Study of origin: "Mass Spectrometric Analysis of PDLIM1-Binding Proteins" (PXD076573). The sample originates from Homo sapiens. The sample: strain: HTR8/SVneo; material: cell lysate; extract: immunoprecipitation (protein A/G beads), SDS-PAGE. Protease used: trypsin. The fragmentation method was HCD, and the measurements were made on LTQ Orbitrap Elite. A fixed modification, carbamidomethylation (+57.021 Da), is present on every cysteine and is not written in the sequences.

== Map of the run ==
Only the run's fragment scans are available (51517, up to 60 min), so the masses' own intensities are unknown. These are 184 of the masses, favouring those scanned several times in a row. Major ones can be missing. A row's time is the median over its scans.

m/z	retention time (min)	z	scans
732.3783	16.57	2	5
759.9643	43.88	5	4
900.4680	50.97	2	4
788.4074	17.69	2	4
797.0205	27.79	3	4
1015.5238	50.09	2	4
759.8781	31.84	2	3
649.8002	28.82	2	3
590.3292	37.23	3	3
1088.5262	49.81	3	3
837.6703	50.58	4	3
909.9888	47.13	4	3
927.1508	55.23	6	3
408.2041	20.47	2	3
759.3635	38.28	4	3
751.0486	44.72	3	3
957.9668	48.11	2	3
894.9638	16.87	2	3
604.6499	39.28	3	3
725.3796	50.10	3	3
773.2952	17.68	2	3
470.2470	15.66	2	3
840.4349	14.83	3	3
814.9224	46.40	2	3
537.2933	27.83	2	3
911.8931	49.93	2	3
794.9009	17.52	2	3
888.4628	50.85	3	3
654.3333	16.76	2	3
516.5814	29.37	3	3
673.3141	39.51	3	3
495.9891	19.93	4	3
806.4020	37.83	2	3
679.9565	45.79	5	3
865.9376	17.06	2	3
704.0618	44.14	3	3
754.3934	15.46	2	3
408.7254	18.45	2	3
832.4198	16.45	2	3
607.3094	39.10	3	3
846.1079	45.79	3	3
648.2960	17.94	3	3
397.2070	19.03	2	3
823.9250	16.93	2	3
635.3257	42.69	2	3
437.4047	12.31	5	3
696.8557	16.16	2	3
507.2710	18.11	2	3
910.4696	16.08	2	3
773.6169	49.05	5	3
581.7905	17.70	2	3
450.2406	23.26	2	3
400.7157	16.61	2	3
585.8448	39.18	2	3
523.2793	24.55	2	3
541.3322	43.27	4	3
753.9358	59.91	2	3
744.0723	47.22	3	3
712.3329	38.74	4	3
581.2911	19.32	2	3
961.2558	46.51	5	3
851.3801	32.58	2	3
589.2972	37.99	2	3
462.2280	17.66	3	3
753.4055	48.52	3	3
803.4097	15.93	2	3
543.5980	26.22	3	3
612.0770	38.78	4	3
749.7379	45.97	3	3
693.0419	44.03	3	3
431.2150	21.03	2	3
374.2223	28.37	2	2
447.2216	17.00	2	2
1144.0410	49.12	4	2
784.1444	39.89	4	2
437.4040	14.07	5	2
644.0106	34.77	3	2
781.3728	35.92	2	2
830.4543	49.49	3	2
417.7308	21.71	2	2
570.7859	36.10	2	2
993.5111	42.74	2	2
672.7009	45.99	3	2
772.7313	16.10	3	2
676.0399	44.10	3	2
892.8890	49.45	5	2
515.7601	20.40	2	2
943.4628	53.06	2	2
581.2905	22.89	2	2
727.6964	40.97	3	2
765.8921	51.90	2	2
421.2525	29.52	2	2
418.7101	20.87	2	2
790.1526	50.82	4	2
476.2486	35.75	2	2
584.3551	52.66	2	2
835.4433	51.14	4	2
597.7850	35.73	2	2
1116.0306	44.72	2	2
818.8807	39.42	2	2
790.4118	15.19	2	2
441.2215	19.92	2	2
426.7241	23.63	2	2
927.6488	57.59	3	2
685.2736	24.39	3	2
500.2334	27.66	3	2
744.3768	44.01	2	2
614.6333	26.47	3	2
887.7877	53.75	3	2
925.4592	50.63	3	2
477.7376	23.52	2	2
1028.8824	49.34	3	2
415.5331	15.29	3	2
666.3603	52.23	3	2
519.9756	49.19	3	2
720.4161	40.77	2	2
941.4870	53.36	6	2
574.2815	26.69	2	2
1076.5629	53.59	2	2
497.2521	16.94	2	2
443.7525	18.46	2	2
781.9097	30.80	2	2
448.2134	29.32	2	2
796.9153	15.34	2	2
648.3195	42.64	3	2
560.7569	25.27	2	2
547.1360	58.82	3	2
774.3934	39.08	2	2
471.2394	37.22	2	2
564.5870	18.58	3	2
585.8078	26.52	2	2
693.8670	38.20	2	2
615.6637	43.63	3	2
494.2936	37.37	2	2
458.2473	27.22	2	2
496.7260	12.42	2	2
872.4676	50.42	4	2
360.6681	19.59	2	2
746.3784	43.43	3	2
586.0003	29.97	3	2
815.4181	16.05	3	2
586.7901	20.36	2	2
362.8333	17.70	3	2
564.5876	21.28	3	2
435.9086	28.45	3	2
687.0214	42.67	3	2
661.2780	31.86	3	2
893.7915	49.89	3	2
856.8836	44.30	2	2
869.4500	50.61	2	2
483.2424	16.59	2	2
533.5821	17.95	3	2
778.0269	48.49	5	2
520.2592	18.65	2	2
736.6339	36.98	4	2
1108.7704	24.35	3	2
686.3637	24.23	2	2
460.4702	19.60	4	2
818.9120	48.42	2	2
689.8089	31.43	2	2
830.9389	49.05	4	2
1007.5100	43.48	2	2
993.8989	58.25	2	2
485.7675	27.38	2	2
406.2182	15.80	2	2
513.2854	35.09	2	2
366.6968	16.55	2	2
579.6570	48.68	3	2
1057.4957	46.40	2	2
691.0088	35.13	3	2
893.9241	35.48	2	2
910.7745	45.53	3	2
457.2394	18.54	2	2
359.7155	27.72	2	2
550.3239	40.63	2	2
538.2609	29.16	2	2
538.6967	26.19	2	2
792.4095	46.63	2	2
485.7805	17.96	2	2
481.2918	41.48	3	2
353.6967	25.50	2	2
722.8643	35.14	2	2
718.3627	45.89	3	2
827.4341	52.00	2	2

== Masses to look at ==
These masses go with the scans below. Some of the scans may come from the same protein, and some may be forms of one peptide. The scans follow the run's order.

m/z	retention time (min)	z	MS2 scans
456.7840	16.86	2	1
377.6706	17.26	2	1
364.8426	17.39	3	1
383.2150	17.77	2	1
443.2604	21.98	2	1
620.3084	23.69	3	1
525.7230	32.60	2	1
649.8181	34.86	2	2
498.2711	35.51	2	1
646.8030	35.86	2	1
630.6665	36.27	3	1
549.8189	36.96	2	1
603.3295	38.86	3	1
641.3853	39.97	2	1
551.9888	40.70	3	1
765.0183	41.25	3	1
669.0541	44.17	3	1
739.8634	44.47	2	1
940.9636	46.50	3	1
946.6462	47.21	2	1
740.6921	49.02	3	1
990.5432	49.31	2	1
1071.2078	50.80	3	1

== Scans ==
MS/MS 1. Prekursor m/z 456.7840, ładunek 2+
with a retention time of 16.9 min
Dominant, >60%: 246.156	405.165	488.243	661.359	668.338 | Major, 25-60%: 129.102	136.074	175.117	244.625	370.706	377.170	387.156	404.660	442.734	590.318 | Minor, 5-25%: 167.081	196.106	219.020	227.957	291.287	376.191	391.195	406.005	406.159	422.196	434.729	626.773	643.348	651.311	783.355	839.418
Peak labels: no ion series assigned
Candidate sequences: unassigned

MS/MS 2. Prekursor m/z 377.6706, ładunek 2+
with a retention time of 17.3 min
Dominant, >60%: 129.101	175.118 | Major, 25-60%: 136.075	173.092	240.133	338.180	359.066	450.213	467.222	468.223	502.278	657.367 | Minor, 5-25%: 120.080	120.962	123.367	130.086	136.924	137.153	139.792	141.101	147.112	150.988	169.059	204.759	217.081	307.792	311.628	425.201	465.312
Peak labels: no ion series assigned
Candidate sequences: not identified

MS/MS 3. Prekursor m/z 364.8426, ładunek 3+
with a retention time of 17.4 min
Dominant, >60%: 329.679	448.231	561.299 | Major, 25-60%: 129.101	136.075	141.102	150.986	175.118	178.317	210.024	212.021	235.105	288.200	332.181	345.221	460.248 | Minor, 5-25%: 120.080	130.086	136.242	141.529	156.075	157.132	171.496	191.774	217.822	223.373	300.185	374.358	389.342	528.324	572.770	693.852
Peak labels: no ion series assigned
Candidate sequences: unassigned

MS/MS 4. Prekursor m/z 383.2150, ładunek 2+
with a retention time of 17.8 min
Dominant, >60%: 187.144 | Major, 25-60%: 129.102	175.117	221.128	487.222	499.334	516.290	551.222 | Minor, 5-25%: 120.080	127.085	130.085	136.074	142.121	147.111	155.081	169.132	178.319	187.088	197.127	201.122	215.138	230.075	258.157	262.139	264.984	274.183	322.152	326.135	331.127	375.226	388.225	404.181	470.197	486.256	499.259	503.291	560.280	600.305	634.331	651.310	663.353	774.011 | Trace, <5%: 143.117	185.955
Peak labels: no ion series assigned
Candidate sequences: unassigned

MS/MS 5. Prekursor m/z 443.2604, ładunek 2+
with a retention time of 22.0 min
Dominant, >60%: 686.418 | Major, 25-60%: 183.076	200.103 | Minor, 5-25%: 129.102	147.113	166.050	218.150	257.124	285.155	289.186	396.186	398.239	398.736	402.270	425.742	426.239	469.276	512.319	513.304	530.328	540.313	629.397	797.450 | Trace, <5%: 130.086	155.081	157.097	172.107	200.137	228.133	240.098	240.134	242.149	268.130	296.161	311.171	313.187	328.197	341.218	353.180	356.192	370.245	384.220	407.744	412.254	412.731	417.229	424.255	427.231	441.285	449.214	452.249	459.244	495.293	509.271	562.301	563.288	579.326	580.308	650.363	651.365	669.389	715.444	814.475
Peak labels: no ion series assigned
Candidate sequences: unidentified

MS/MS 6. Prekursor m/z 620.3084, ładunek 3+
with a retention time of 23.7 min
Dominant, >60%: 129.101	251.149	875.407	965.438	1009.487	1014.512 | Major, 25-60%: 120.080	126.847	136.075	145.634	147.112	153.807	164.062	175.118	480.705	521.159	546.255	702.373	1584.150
Peak labels: no ion series assigned
Candidate sequences: unknown

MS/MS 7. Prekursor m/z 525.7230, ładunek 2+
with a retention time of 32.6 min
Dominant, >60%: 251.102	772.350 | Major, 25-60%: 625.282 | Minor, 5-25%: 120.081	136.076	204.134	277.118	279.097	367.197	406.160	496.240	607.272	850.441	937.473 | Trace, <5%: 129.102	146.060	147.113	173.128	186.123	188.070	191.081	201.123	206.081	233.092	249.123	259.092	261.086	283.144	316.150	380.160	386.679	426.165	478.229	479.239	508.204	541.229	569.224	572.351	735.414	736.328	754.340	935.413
Peak labels:
m/z 120.081: immonium F
m/z 129.102: y1-H2O
m/z 136.076: immonium Y
m/z 147.113: y1
m/z 186.123: y2-H2O
m/z 204.134: y2
m/z 249.123: internal-FE-CO
m/z 251.102: a2
m/z 259.092: internal-EE
m/z 261.086: b2-H2O
m/z 277.118: internal-FE
m/z 279.097: b2
m/z 367.197: y3
m/z 386.679: y6^2+
m/z 406.160: internal-FEE
m/z 426.165: b3
m/z 478.229: y4-H2O
m/z 496.240: y4
m/z 569.224: internal-YFEE
m/z 607.272: y5-H2O
m/z 625.282: y5
m/z 754.340: y6-H2O
m/z 772.350: y6
m/z 935.413: y7
Candidate sequences:
#1 DYFEEYGK | 99%
Protein: Heterogeneous nuclear ribonucleoproteins A2/B1 (HNRNPA2B1, P22626)

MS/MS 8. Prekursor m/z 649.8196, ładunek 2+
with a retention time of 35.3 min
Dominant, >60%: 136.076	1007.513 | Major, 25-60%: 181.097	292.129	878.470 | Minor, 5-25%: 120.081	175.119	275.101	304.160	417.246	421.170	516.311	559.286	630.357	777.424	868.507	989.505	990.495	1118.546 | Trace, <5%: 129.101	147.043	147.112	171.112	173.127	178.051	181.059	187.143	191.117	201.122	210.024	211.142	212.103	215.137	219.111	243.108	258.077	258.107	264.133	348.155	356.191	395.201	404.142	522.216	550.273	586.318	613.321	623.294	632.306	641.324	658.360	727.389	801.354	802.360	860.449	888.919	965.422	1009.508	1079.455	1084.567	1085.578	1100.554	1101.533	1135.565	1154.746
Peak labels:
m/z 120.081: immonium F
m/z 136.076: immonium Y
m/z 175.119: y1
m/z 258.107: internal-QE
m/z 264.133: a2
m/z 275.101: b2-NH3
m/z 292.129: b2
m/z 304.160: y2
m/z 404.142: b3-NH3
m/z 417.246: y3
m/z 421.170: b3
m/z 516.311: y4
m/z 522.216: b4
m/z 559.286: y9-H2O^2+
m/z 613.321: y5-NH3
m/z 630.357: y5
m/z 777.424: y6
m/z 860.449: y7-H2O
m/z 878.470: y7
m/z 989.505: y8-H2O
m/z 990.495: y8-NH3
m/z 1007.513: y8
m/z 1118.546: y9-NH3
m/z 1135.565: y9
Candidate sequences:
#1 YQETFNVIER | 99%
Protein: Delta(3,5)-Delta(2,4)-dienoyl-CoA isomerase, mitochondrial (ECH1, Q13011)

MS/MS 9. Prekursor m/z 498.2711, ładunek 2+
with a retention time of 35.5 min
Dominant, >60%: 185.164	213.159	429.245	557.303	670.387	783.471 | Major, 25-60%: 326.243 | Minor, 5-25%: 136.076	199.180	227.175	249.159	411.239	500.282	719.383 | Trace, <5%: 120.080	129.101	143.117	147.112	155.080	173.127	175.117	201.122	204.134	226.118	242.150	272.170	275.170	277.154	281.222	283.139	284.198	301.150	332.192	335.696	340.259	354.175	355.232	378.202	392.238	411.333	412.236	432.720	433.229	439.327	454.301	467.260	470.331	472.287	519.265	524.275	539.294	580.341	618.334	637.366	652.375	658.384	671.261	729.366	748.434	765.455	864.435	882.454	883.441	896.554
Peak labels:
m/z 175.117: y1
m/z 226.118: b3
m/z 283.139: b4
m/z 411.239: b5
m/z 539.294: b7
m/z 618.334: b8-H2O
Candidate sequences:
#1 GAPGKAGPQGR | 30%
#2 anything else | 70%
Protein: Collagen alpha-2(IV) chain (COL4A2, P08572), if the peptide is right

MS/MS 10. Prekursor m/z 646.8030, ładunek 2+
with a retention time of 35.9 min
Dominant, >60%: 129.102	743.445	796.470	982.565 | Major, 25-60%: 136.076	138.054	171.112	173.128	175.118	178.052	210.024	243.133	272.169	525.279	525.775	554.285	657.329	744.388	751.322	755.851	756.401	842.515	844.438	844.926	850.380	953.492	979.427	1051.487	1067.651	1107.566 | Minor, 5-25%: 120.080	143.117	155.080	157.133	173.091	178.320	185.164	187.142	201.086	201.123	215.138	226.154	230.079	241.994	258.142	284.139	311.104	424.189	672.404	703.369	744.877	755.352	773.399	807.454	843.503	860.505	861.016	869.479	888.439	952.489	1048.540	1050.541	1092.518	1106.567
Peak labels:
m/z 129.102: y1-H2O
m/z 173.091: a2
m/z 201.086: b2
m/z 258.142: y2-H2O
m/z 751.322: y6
m/z 850.380: y7
m/z 979.427: y8
m/z 1092.518: y9
Candidate sequences:
#1 EALEVDWSSEK | 75%
#2 anything else | 25%
Protein: SUMO-activating enzyme subunit 1 (SAE1, Q9UBE0), if the peptide is right

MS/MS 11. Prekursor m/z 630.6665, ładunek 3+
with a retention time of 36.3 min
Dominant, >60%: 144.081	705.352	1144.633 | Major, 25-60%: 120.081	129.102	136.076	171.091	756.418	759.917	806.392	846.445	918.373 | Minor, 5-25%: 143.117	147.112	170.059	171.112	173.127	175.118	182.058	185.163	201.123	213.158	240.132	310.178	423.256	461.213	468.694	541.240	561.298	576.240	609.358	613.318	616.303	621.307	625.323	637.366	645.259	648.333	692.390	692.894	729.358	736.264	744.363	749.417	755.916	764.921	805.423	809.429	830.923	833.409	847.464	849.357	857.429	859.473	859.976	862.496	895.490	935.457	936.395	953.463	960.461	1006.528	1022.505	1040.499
Peak labels: no ion series assigned
Candidate sequences: no peptide assigned

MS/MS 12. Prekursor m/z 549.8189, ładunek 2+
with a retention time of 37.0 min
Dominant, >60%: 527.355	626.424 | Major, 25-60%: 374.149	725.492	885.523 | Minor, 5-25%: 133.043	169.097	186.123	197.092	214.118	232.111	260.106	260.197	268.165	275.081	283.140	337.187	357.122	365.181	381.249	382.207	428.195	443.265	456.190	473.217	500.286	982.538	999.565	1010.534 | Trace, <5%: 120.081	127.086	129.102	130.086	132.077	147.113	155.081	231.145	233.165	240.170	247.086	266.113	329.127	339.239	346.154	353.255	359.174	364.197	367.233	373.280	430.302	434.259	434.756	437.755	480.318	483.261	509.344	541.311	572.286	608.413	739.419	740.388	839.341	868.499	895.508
Peak labels:
m/z 127.086: internal-PG-CO
m/z 129.102: y1-H2O
m/z 130.086: y1-NH3
m/z 133.043: immonium C(cam)
m/z 147.113: y1
m/z 155.081: internal-PG
m/z 186.123: a2
m/z 197.092: b2-NH3
m/z 214.118: b2
m/z 232.111: internal-CV-CO
m/z 247.086: internal-NC-CO
m/z 260.106: internal-CV
m/z 260.197: y2
m/z 268.165: internal-PGI
m/z 275.081: internal-NC
m/z 346.154: a3
m/z 357.122: b3-NH3
m/z 359.174: internal-CVV
m/z 367.233: internal-VPGI
m/z 373.280: y3
m/z 374.149: b3
m/z 381.249: internal-PGII
m/z 430.302: y4
m/z 434.756: y8-NH3^2+
m/z 443.265: y8^2+
m/z 456.190: b4-NH3
m/z 473.217: b4
m/z 500.286: y9^2+
m/z 527.355: y5
m/z 541.311: precursor-NH3^2+
m/z 572.286: b5
m/z 626.424: y6
m/z 725.492: y7
m/z 868.499: y8-NH3
m/z 885.523: y8
m/z 982.538: y9-NH3
m/z 999.565: y9
Candidate sequences:
#1 VNCVVPGIIK | 99%
Protein: Dehydrogenase/reductase SDR family member 2, mitochondrial (DHRS2, Q13268)

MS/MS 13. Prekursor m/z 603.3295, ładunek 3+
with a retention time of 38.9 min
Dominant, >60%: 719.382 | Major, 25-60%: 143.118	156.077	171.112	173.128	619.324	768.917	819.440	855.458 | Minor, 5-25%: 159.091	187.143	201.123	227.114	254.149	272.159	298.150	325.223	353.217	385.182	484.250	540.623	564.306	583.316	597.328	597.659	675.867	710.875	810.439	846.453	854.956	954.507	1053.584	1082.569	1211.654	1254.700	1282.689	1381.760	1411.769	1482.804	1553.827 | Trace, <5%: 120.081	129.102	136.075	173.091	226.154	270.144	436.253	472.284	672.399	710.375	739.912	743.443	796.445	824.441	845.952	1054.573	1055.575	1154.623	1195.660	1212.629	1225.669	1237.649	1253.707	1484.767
Peak labels: no ion series assigned
Candidate sequences: none found

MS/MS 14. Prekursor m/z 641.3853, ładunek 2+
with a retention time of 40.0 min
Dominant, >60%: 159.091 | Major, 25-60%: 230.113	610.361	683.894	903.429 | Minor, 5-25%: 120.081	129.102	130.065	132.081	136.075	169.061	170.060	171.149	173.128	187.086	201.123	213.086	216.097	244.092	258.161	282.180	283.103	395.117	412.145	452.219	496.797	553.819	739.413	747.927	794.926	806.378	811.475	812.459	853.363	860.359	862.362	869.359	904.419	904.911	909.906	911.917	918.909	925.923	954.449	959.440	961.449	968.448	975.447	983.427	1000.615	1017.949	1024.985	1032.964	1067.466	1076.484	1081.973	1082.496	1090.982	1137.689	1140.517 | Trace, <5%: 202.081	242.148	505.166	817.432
Peak labels: no ion series assigned
Candidate sequences: unassigned

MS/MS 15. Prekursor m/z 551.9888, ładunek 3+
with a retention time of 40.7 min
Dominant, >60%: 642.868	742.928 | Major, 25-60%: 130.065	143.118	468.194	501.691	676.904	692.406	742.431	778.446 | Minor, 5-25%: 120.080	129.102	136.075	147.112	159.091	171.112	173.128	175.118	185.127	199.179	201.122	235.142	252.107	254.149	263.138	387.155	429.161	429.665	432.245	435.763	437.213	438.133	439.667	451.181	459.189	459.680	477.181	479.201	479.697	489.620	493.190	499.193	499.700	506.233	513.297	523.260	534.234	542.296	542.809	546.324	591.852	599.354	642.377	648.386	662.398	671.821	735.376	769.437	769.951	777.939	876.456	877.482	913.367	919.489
Peak labels: no ion series assigned
Candidate sequences: not identified

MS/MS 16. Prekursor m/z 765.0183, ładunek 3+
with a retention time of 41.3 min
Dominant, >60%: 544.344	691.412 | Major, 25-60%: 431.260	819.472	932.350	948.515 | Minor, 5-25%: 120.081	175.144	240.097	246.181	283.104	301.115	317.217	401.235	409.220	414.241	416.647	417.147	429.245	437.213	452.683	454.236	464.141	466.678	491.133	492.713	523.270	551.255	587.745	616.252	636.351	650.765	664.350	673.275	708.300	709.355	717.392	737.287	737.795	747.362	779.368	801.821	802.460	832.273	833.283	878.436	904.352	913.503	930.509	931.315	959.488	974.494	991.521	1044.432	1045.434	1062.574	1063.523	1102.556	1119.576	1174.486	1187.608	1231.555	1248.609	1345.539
Peak labels:
m/z 317.217: y3
m/z 673.275: b10^2+
m/z 932.350: b7
m/z 1345.539: b10
Candidate sequences:
#1 ECDWLNNYHLTCRDVIGK | 40%
#2 DEPINCESFKVTLM(ox)AEEHK | 5%
#3 anything else | 55%
Different peptides fit this precursor.
Protein: Xaa-Pro aminopeptidase 1 (XPNPEP1, Q9NQW7), if the peptide is right

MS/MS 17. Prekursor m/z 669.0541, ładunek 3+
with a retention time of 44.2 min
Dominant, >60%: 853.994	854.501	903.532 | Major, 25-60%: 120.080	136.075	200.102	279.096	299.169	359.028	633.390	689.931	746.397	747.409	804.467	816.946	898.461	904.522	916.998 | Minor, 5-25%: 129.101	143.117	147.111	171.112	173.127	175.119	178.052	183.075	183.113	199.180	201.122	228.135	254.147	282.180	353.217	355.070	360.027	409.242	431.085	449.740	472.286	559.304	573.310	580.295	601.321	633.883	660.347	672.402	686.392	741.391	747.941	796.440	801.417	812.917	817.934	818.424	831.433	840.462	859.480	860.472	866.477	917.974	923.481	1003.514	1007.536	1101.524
Peak labels: no ion series assigned
Candidate sequences: unknown

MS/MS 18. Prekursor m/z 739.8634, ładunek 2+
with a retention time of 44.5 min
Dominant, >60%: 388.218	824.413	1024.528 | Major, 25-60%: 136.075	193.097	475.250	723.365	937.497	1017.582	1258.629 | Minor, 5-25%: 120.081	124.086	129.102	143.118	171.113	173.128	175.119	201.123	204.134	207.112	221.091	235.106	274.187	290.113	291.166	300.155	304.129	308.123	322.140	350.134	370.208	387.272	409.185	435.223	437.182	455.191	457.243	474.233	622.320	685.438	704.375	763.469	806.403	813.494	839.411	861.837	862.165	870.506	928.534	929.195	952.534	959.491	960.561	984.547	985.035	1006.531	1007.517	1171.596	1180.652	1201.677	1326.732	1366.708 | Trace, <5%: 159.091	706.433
Peak labels:
m/z 120.081: immonium F
m/z 129.102: y1-H2O
m/z 136.075: immonium Y
m/z 173.128: internal-SL-CO
m/z 193.097: a2
m/z 201.123: internal-SL
m/z 204.134: y2
m/z 207.112: internal-SF-CO
m/z 221.091: b2
m/z 235.106: internal-SF
m/z 290.113: b3-H2O
m/z 291.166: y3
m/z 304.129: internal-SFS-H2O
m/z 308.123: b3
m/z 322.140: internal-SFS
m/z 370.208: y4-H2O
m/z 388.218: y4
m/z 435.223: internal-SFSL
m/z 437.182: b4-H2O
m/z 455.191: b4
m/z 457.243: y5-H2O
m/z 475.250: y5
m/z 622.320: y6
m/z 723.365: y7
m/z 806.403: y8-H2O
m/z 824.413: y8
m/z 937.497: y9
m/z 1024.528: y10
m/z 1171.596: y11
m/z 1258.629: y12
Candidate sequences:
#1 GYSFSLTTFSPSGK | 99%
Protein: Proteasome subunit alpha type-2 (PSMA2, P25787)
Probable second peptide in the scan: LGEYGFQNALIVR, charge 2, m/z 740.40; its peaks: b2 171.113, y1 175.119, y2 274.187, b3 300.155, y3 387.272, y6 685.438, y7 813.494, y8 960.561, y9 1017.582, y10 1180.652, y12 1366.708

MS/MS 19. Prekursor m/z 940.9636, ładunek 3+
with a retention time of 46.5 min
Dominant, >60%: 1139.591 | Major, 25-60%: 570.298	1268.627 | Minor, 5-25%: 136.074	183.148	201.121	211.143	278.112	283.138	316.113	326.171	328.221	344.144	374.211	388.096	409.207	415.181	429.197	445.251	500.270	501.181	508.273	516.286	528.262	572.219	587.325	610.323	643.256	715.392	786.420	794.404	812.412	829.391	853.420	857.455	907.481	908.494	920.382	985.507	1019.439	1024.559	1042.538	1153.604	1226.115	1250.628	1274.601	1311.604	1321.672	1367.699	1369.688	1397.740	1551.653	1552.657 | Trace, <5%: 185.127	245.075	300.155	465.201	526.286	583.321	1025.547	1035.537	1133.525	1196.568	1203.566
Peak labels: no ion series assigned
Candidate sequences: unidentified

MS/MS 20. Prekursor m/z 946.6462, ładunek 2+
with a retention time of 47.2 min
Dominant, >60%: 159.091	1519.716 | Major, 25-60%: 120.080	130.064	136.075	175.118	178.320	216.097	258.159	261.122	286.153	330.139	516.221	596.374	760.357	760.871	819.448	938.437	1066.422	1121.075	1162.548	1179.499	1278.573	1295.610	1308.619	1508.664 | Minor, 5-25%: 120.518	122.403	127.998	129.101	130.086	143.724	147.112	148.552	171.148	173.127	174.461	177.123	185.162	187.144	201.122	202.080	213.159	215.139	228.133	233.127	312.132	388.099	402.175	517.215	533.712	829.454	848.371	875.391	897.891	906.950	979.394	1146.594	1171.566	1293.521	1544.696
Peak labels: no ion series assigned
Candidate sequences: no peptide assigned

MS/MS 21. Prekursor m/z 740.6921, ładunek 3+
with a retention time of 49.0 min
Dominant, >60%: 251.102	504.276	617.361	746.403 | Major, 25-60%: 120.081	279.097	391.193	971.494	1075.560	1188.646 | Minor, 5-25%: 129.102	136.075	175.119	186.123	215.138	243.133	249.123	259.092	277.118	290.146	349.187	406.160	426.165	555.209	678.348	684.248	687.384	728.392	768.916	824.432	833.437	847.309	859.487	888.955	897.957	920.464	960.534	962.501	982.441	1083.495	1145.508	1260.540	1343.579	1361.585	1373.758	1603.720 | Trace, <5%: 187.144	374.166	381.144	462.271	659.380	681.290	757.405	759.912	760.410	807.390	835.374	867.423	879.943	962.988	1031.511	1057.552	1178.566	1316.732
Compared with scan 7, the neutral mass is about 1169.62 Da heavier. Recurring here: scan 7's b2 and b3. Shifted by that mass, divided by the ion's charge: that scan's y1 to 1316.732 (y11 here), y2 to 1373.758 (y12 here), y6^2+ to 971.494 (y16^2+ here).
Peak labels:
m/z 120.081: immonium F
m/z 136.075: immonium Y
m/z 175.119: y1
m/z 186.123: internal-GK
m/z 187.144: internal-TI-CO
m/z 215.138: internal-TI
m/z 243.133: internal-IE
m/z 249.123: internal-FE-CO
m/z 251.102: a2
m/z 259.092: internal-EE
m/z 277.118: internal-FE
m/z 279.097: b2
m/z 290.146: y2
m/z 349.187: internal-YGK
m/z 374.166: y3-NH3
m/z 391.193: y3
m/z 406.160: internal-FEE
m/z 426.165: b3
m/z 462.271: internal-YGKI
m/z 504.276: y4
m/z 555.209: b4
m/z 617.361: y5
m/z 681.290: b11^2+
m/z 684.248: b5
m/z 687.384: y12^2+
m/z 728.392: y6-H2O
m/z 746.403: y6
m/z 759.912: y13-H2O^2+
m/z 760.410: y13-H2O^2+ isotope
m/z 768.916: y13^2+
m/z 824.432: y14-H2O^2+
m/z 833.437: y14^2+
m/z 847.309: b6
m/z 859.487: y7
m/z 888.955: y15-H2O^2+
m/z 897.957: y15^2+
m/z 960.534: y8
m/z 971.494: y16^2+
m/z 1057.552: y9-H2O
m/z 1075.560: y9
m/z 1145.508: b9
m/z 1188.646: y10
m/z 1260.540: b10
m/z 1316.732: y11
m/z 1343.579: b11-H2O
m/z 1361.585: b11
m/z 1373.758: y12
m/z 1603.720: b13
Candidate sequences:
#1 DYFEEYGKIDTIEIITDR | 99%
Protein: Heterogeneous nuclear ribonucleoproteins A2/B1 (HNRNPA2B1, P22626)

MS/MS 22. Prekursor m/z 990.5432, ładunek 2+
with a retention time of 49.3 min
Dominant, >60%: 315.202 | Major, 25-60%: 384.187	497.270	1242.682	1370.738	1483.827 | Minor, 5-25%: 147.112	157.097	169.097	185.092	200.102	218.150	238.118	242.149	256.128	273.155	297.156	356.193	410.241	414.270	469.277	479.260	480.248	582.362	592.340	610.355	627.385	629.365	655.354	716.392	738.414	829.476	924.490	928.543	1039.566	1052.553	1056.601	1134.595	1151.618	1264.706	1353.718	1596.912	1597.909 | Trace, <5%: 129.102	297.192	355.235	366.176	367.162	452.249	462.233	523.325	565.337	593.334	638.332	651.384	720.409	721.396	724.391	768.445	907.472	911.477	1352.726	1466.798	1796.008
Peak labels:
m/z 129.102: y1-H2O
m/z 147.112: y1
m/z 157.097: a2
m/z 169.097: internal-PA
m/z 185.092: b2
m/z 200.102: internal-AQ
m/z 218.150: y2
m/z 238.118: b3-H2O
m/z 242.149: internal-QI
m/z 256.128: b3
m/z 297.156: internal-PAQ
m/z 297.192: y3-H2O
m/z 315.202: y3
m/z 355.235: internal-QIL
m/z 356.193: a4
m/z 366.176: b4-H2O
m/z 367.162: b4-NH3
m/z 384.187: b4
m/z 410.241: internal-PAQI
m/z 414.270: y4
m/z 469.277: a5
m/z 479.260: b5-H2O
m/z 480.248: b5-NH3
m/z 497.270: b5
m/z 523.325: internal-PAQIL
m/z 582.362: a6
m/z 592.340: b6-H2O
m/z 593.334: b6-NH3
m/z 610.355: b6
m/z 629.365: y6
m/z 651.384: internal-PAQILQ
m/z 716.392: y7
m/z 720.409: b7-H2O
m/z 738.414: b7
m/z 829.476: y8
m/z 907.472: b8-NH3
m/z 924.490: b8
m/z 928.543: y9
m/z 1052.553: b9
m/z 1056.601: y10
m/z 1134.595: b10-NH3
m/z 1151.618: b10
m/z 1242.682: y11
m/z 1264.706: b11
m/z 1352.726: y12-H2O
m/z 1353.718: y12-NH3
m/z 1370.738: y12
m/z 1466.798: y13-NH3
m/z 1483.827: y13
m/z 1596.912: y14
m/z 1597.909: y14 isotope
m/z 1796.008: y16
Candidate sequences:
#1 SPAQILQWQVLSNTVPAK | 99%
Protein: Kappa-casein (CSN3, P02668, Bos taurus), a common contaminant

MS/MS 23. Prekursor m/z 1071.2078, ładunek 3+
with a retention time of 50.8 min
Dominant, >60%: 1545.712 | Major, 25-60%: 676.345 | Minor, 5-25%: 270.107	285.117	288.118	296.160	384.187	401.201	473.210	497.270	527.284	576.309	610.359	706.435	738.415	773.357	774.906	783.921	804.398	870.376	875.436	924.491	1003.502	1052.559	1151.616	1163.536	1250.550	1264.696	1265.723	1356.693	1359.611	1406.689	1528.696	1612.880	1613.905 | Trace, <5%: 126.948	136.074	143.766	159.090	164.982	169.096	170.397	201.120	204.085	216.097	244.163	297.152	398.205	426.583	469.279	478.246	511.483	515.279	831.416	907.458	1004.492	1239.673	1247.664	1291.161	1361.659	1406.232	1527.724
Relative to scan 22, this peptide measures about 1231.53 Da heavier. The peaks in common include that scan's b4, b5, b6, b7, b8, b9, b10 and b11.
Peak labels:
m/z 159.090: immonium W
m/z 384.187: b4
m/z 398.205: internal-AQPT
m/z 469.279: a5
m/z 478.246: y4
m/z 497.270: b5
m/z 610.359: b6
m/z 676.345: y6
m/z 738.415: b7
m/z 804.398: y7
m/z 875.436: y8
m/z 907.458: b8-NH3
m/z 924.491: b8
m/z 1003.502: y9
m/z 1052.559: b9
m/z 1151.616: b10
m/z 1163.536: y10
m/z 1247.664: b11-NH3
m/z 1250.550: y11
m/z 1264.696: b11
m/z 1406.232: y25-NH3^2+
Candidate sequences:
#1 SPAQILQWQVLSNTVPAKSCQAQPTTMAR | 85%
#2 anything else | 15%
Protein: Kappa-casein (CSN3, P02668, Bos taurus), a common contaminant

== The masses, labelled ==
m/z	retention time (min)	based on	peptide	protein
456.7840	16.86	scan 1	unknown	-
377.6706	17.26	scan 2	unknown	-
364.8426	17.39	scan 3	unknown	-
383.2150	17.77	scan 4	unknown	-
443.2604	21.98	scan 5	unknown	-
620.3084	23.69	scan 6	unknown	-
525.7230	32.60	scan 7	DYFEEYGK	HNRNPA2B1
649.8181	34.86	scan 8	YQETFNVIER	ECH1
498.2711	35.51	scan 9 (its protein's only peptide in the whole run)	GAPGKAGPQGR (only a guess)	COL4A2, if the peptide is right (rests on one peptide)
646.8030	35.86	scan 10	EALEVDWSSEK (uncertain)	SAE1, if the peptide is right
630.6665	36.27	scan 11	unknown	-
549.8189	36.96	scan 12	VNCVVPGIIK	DHRS2
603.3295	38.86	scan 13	unknown	-
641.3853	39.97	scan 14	unknown	-
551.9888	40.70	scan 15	unknown	-
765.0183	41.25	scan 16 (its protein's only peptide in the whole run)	ECDWLNNYHLTCRDVIGK (only a guess)	XPNPEP1, if the peptide is right (rests on one peptide)
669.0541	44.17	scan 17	unknown	-
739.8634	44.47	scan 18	GYSFSLTTFSPSGK	PSMA2
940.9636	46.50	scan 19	unknown	-
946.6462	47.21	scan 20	unknown	-
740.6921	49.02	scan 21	DYFEEYGKIDTIEIITDR	HNRNPA2B1
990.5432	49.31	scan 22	SPAQILQWQVLSNTVPAK	CSN3 of Bos taurus, a contaminant
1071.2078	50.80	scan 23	SPAQILQWQVLSNTVPAKSCQAQPTTMAR	CSN3 of Bos taurus, a contaminant

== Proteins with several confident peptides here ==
- Scans 7 and 21: 2 peptides of Heterogeneous nuclear ribonucleoproteins A2/B1 (HNRNPA2B1, P22626). These scans cover residues 130-147 of its 353 residues.
- Scans 22 and 23: 2 peptides of Kappa-casein (CSN3, P02668, Bos taurus), a common contaminant. These scans cover residues 90-118 of its 190 residues.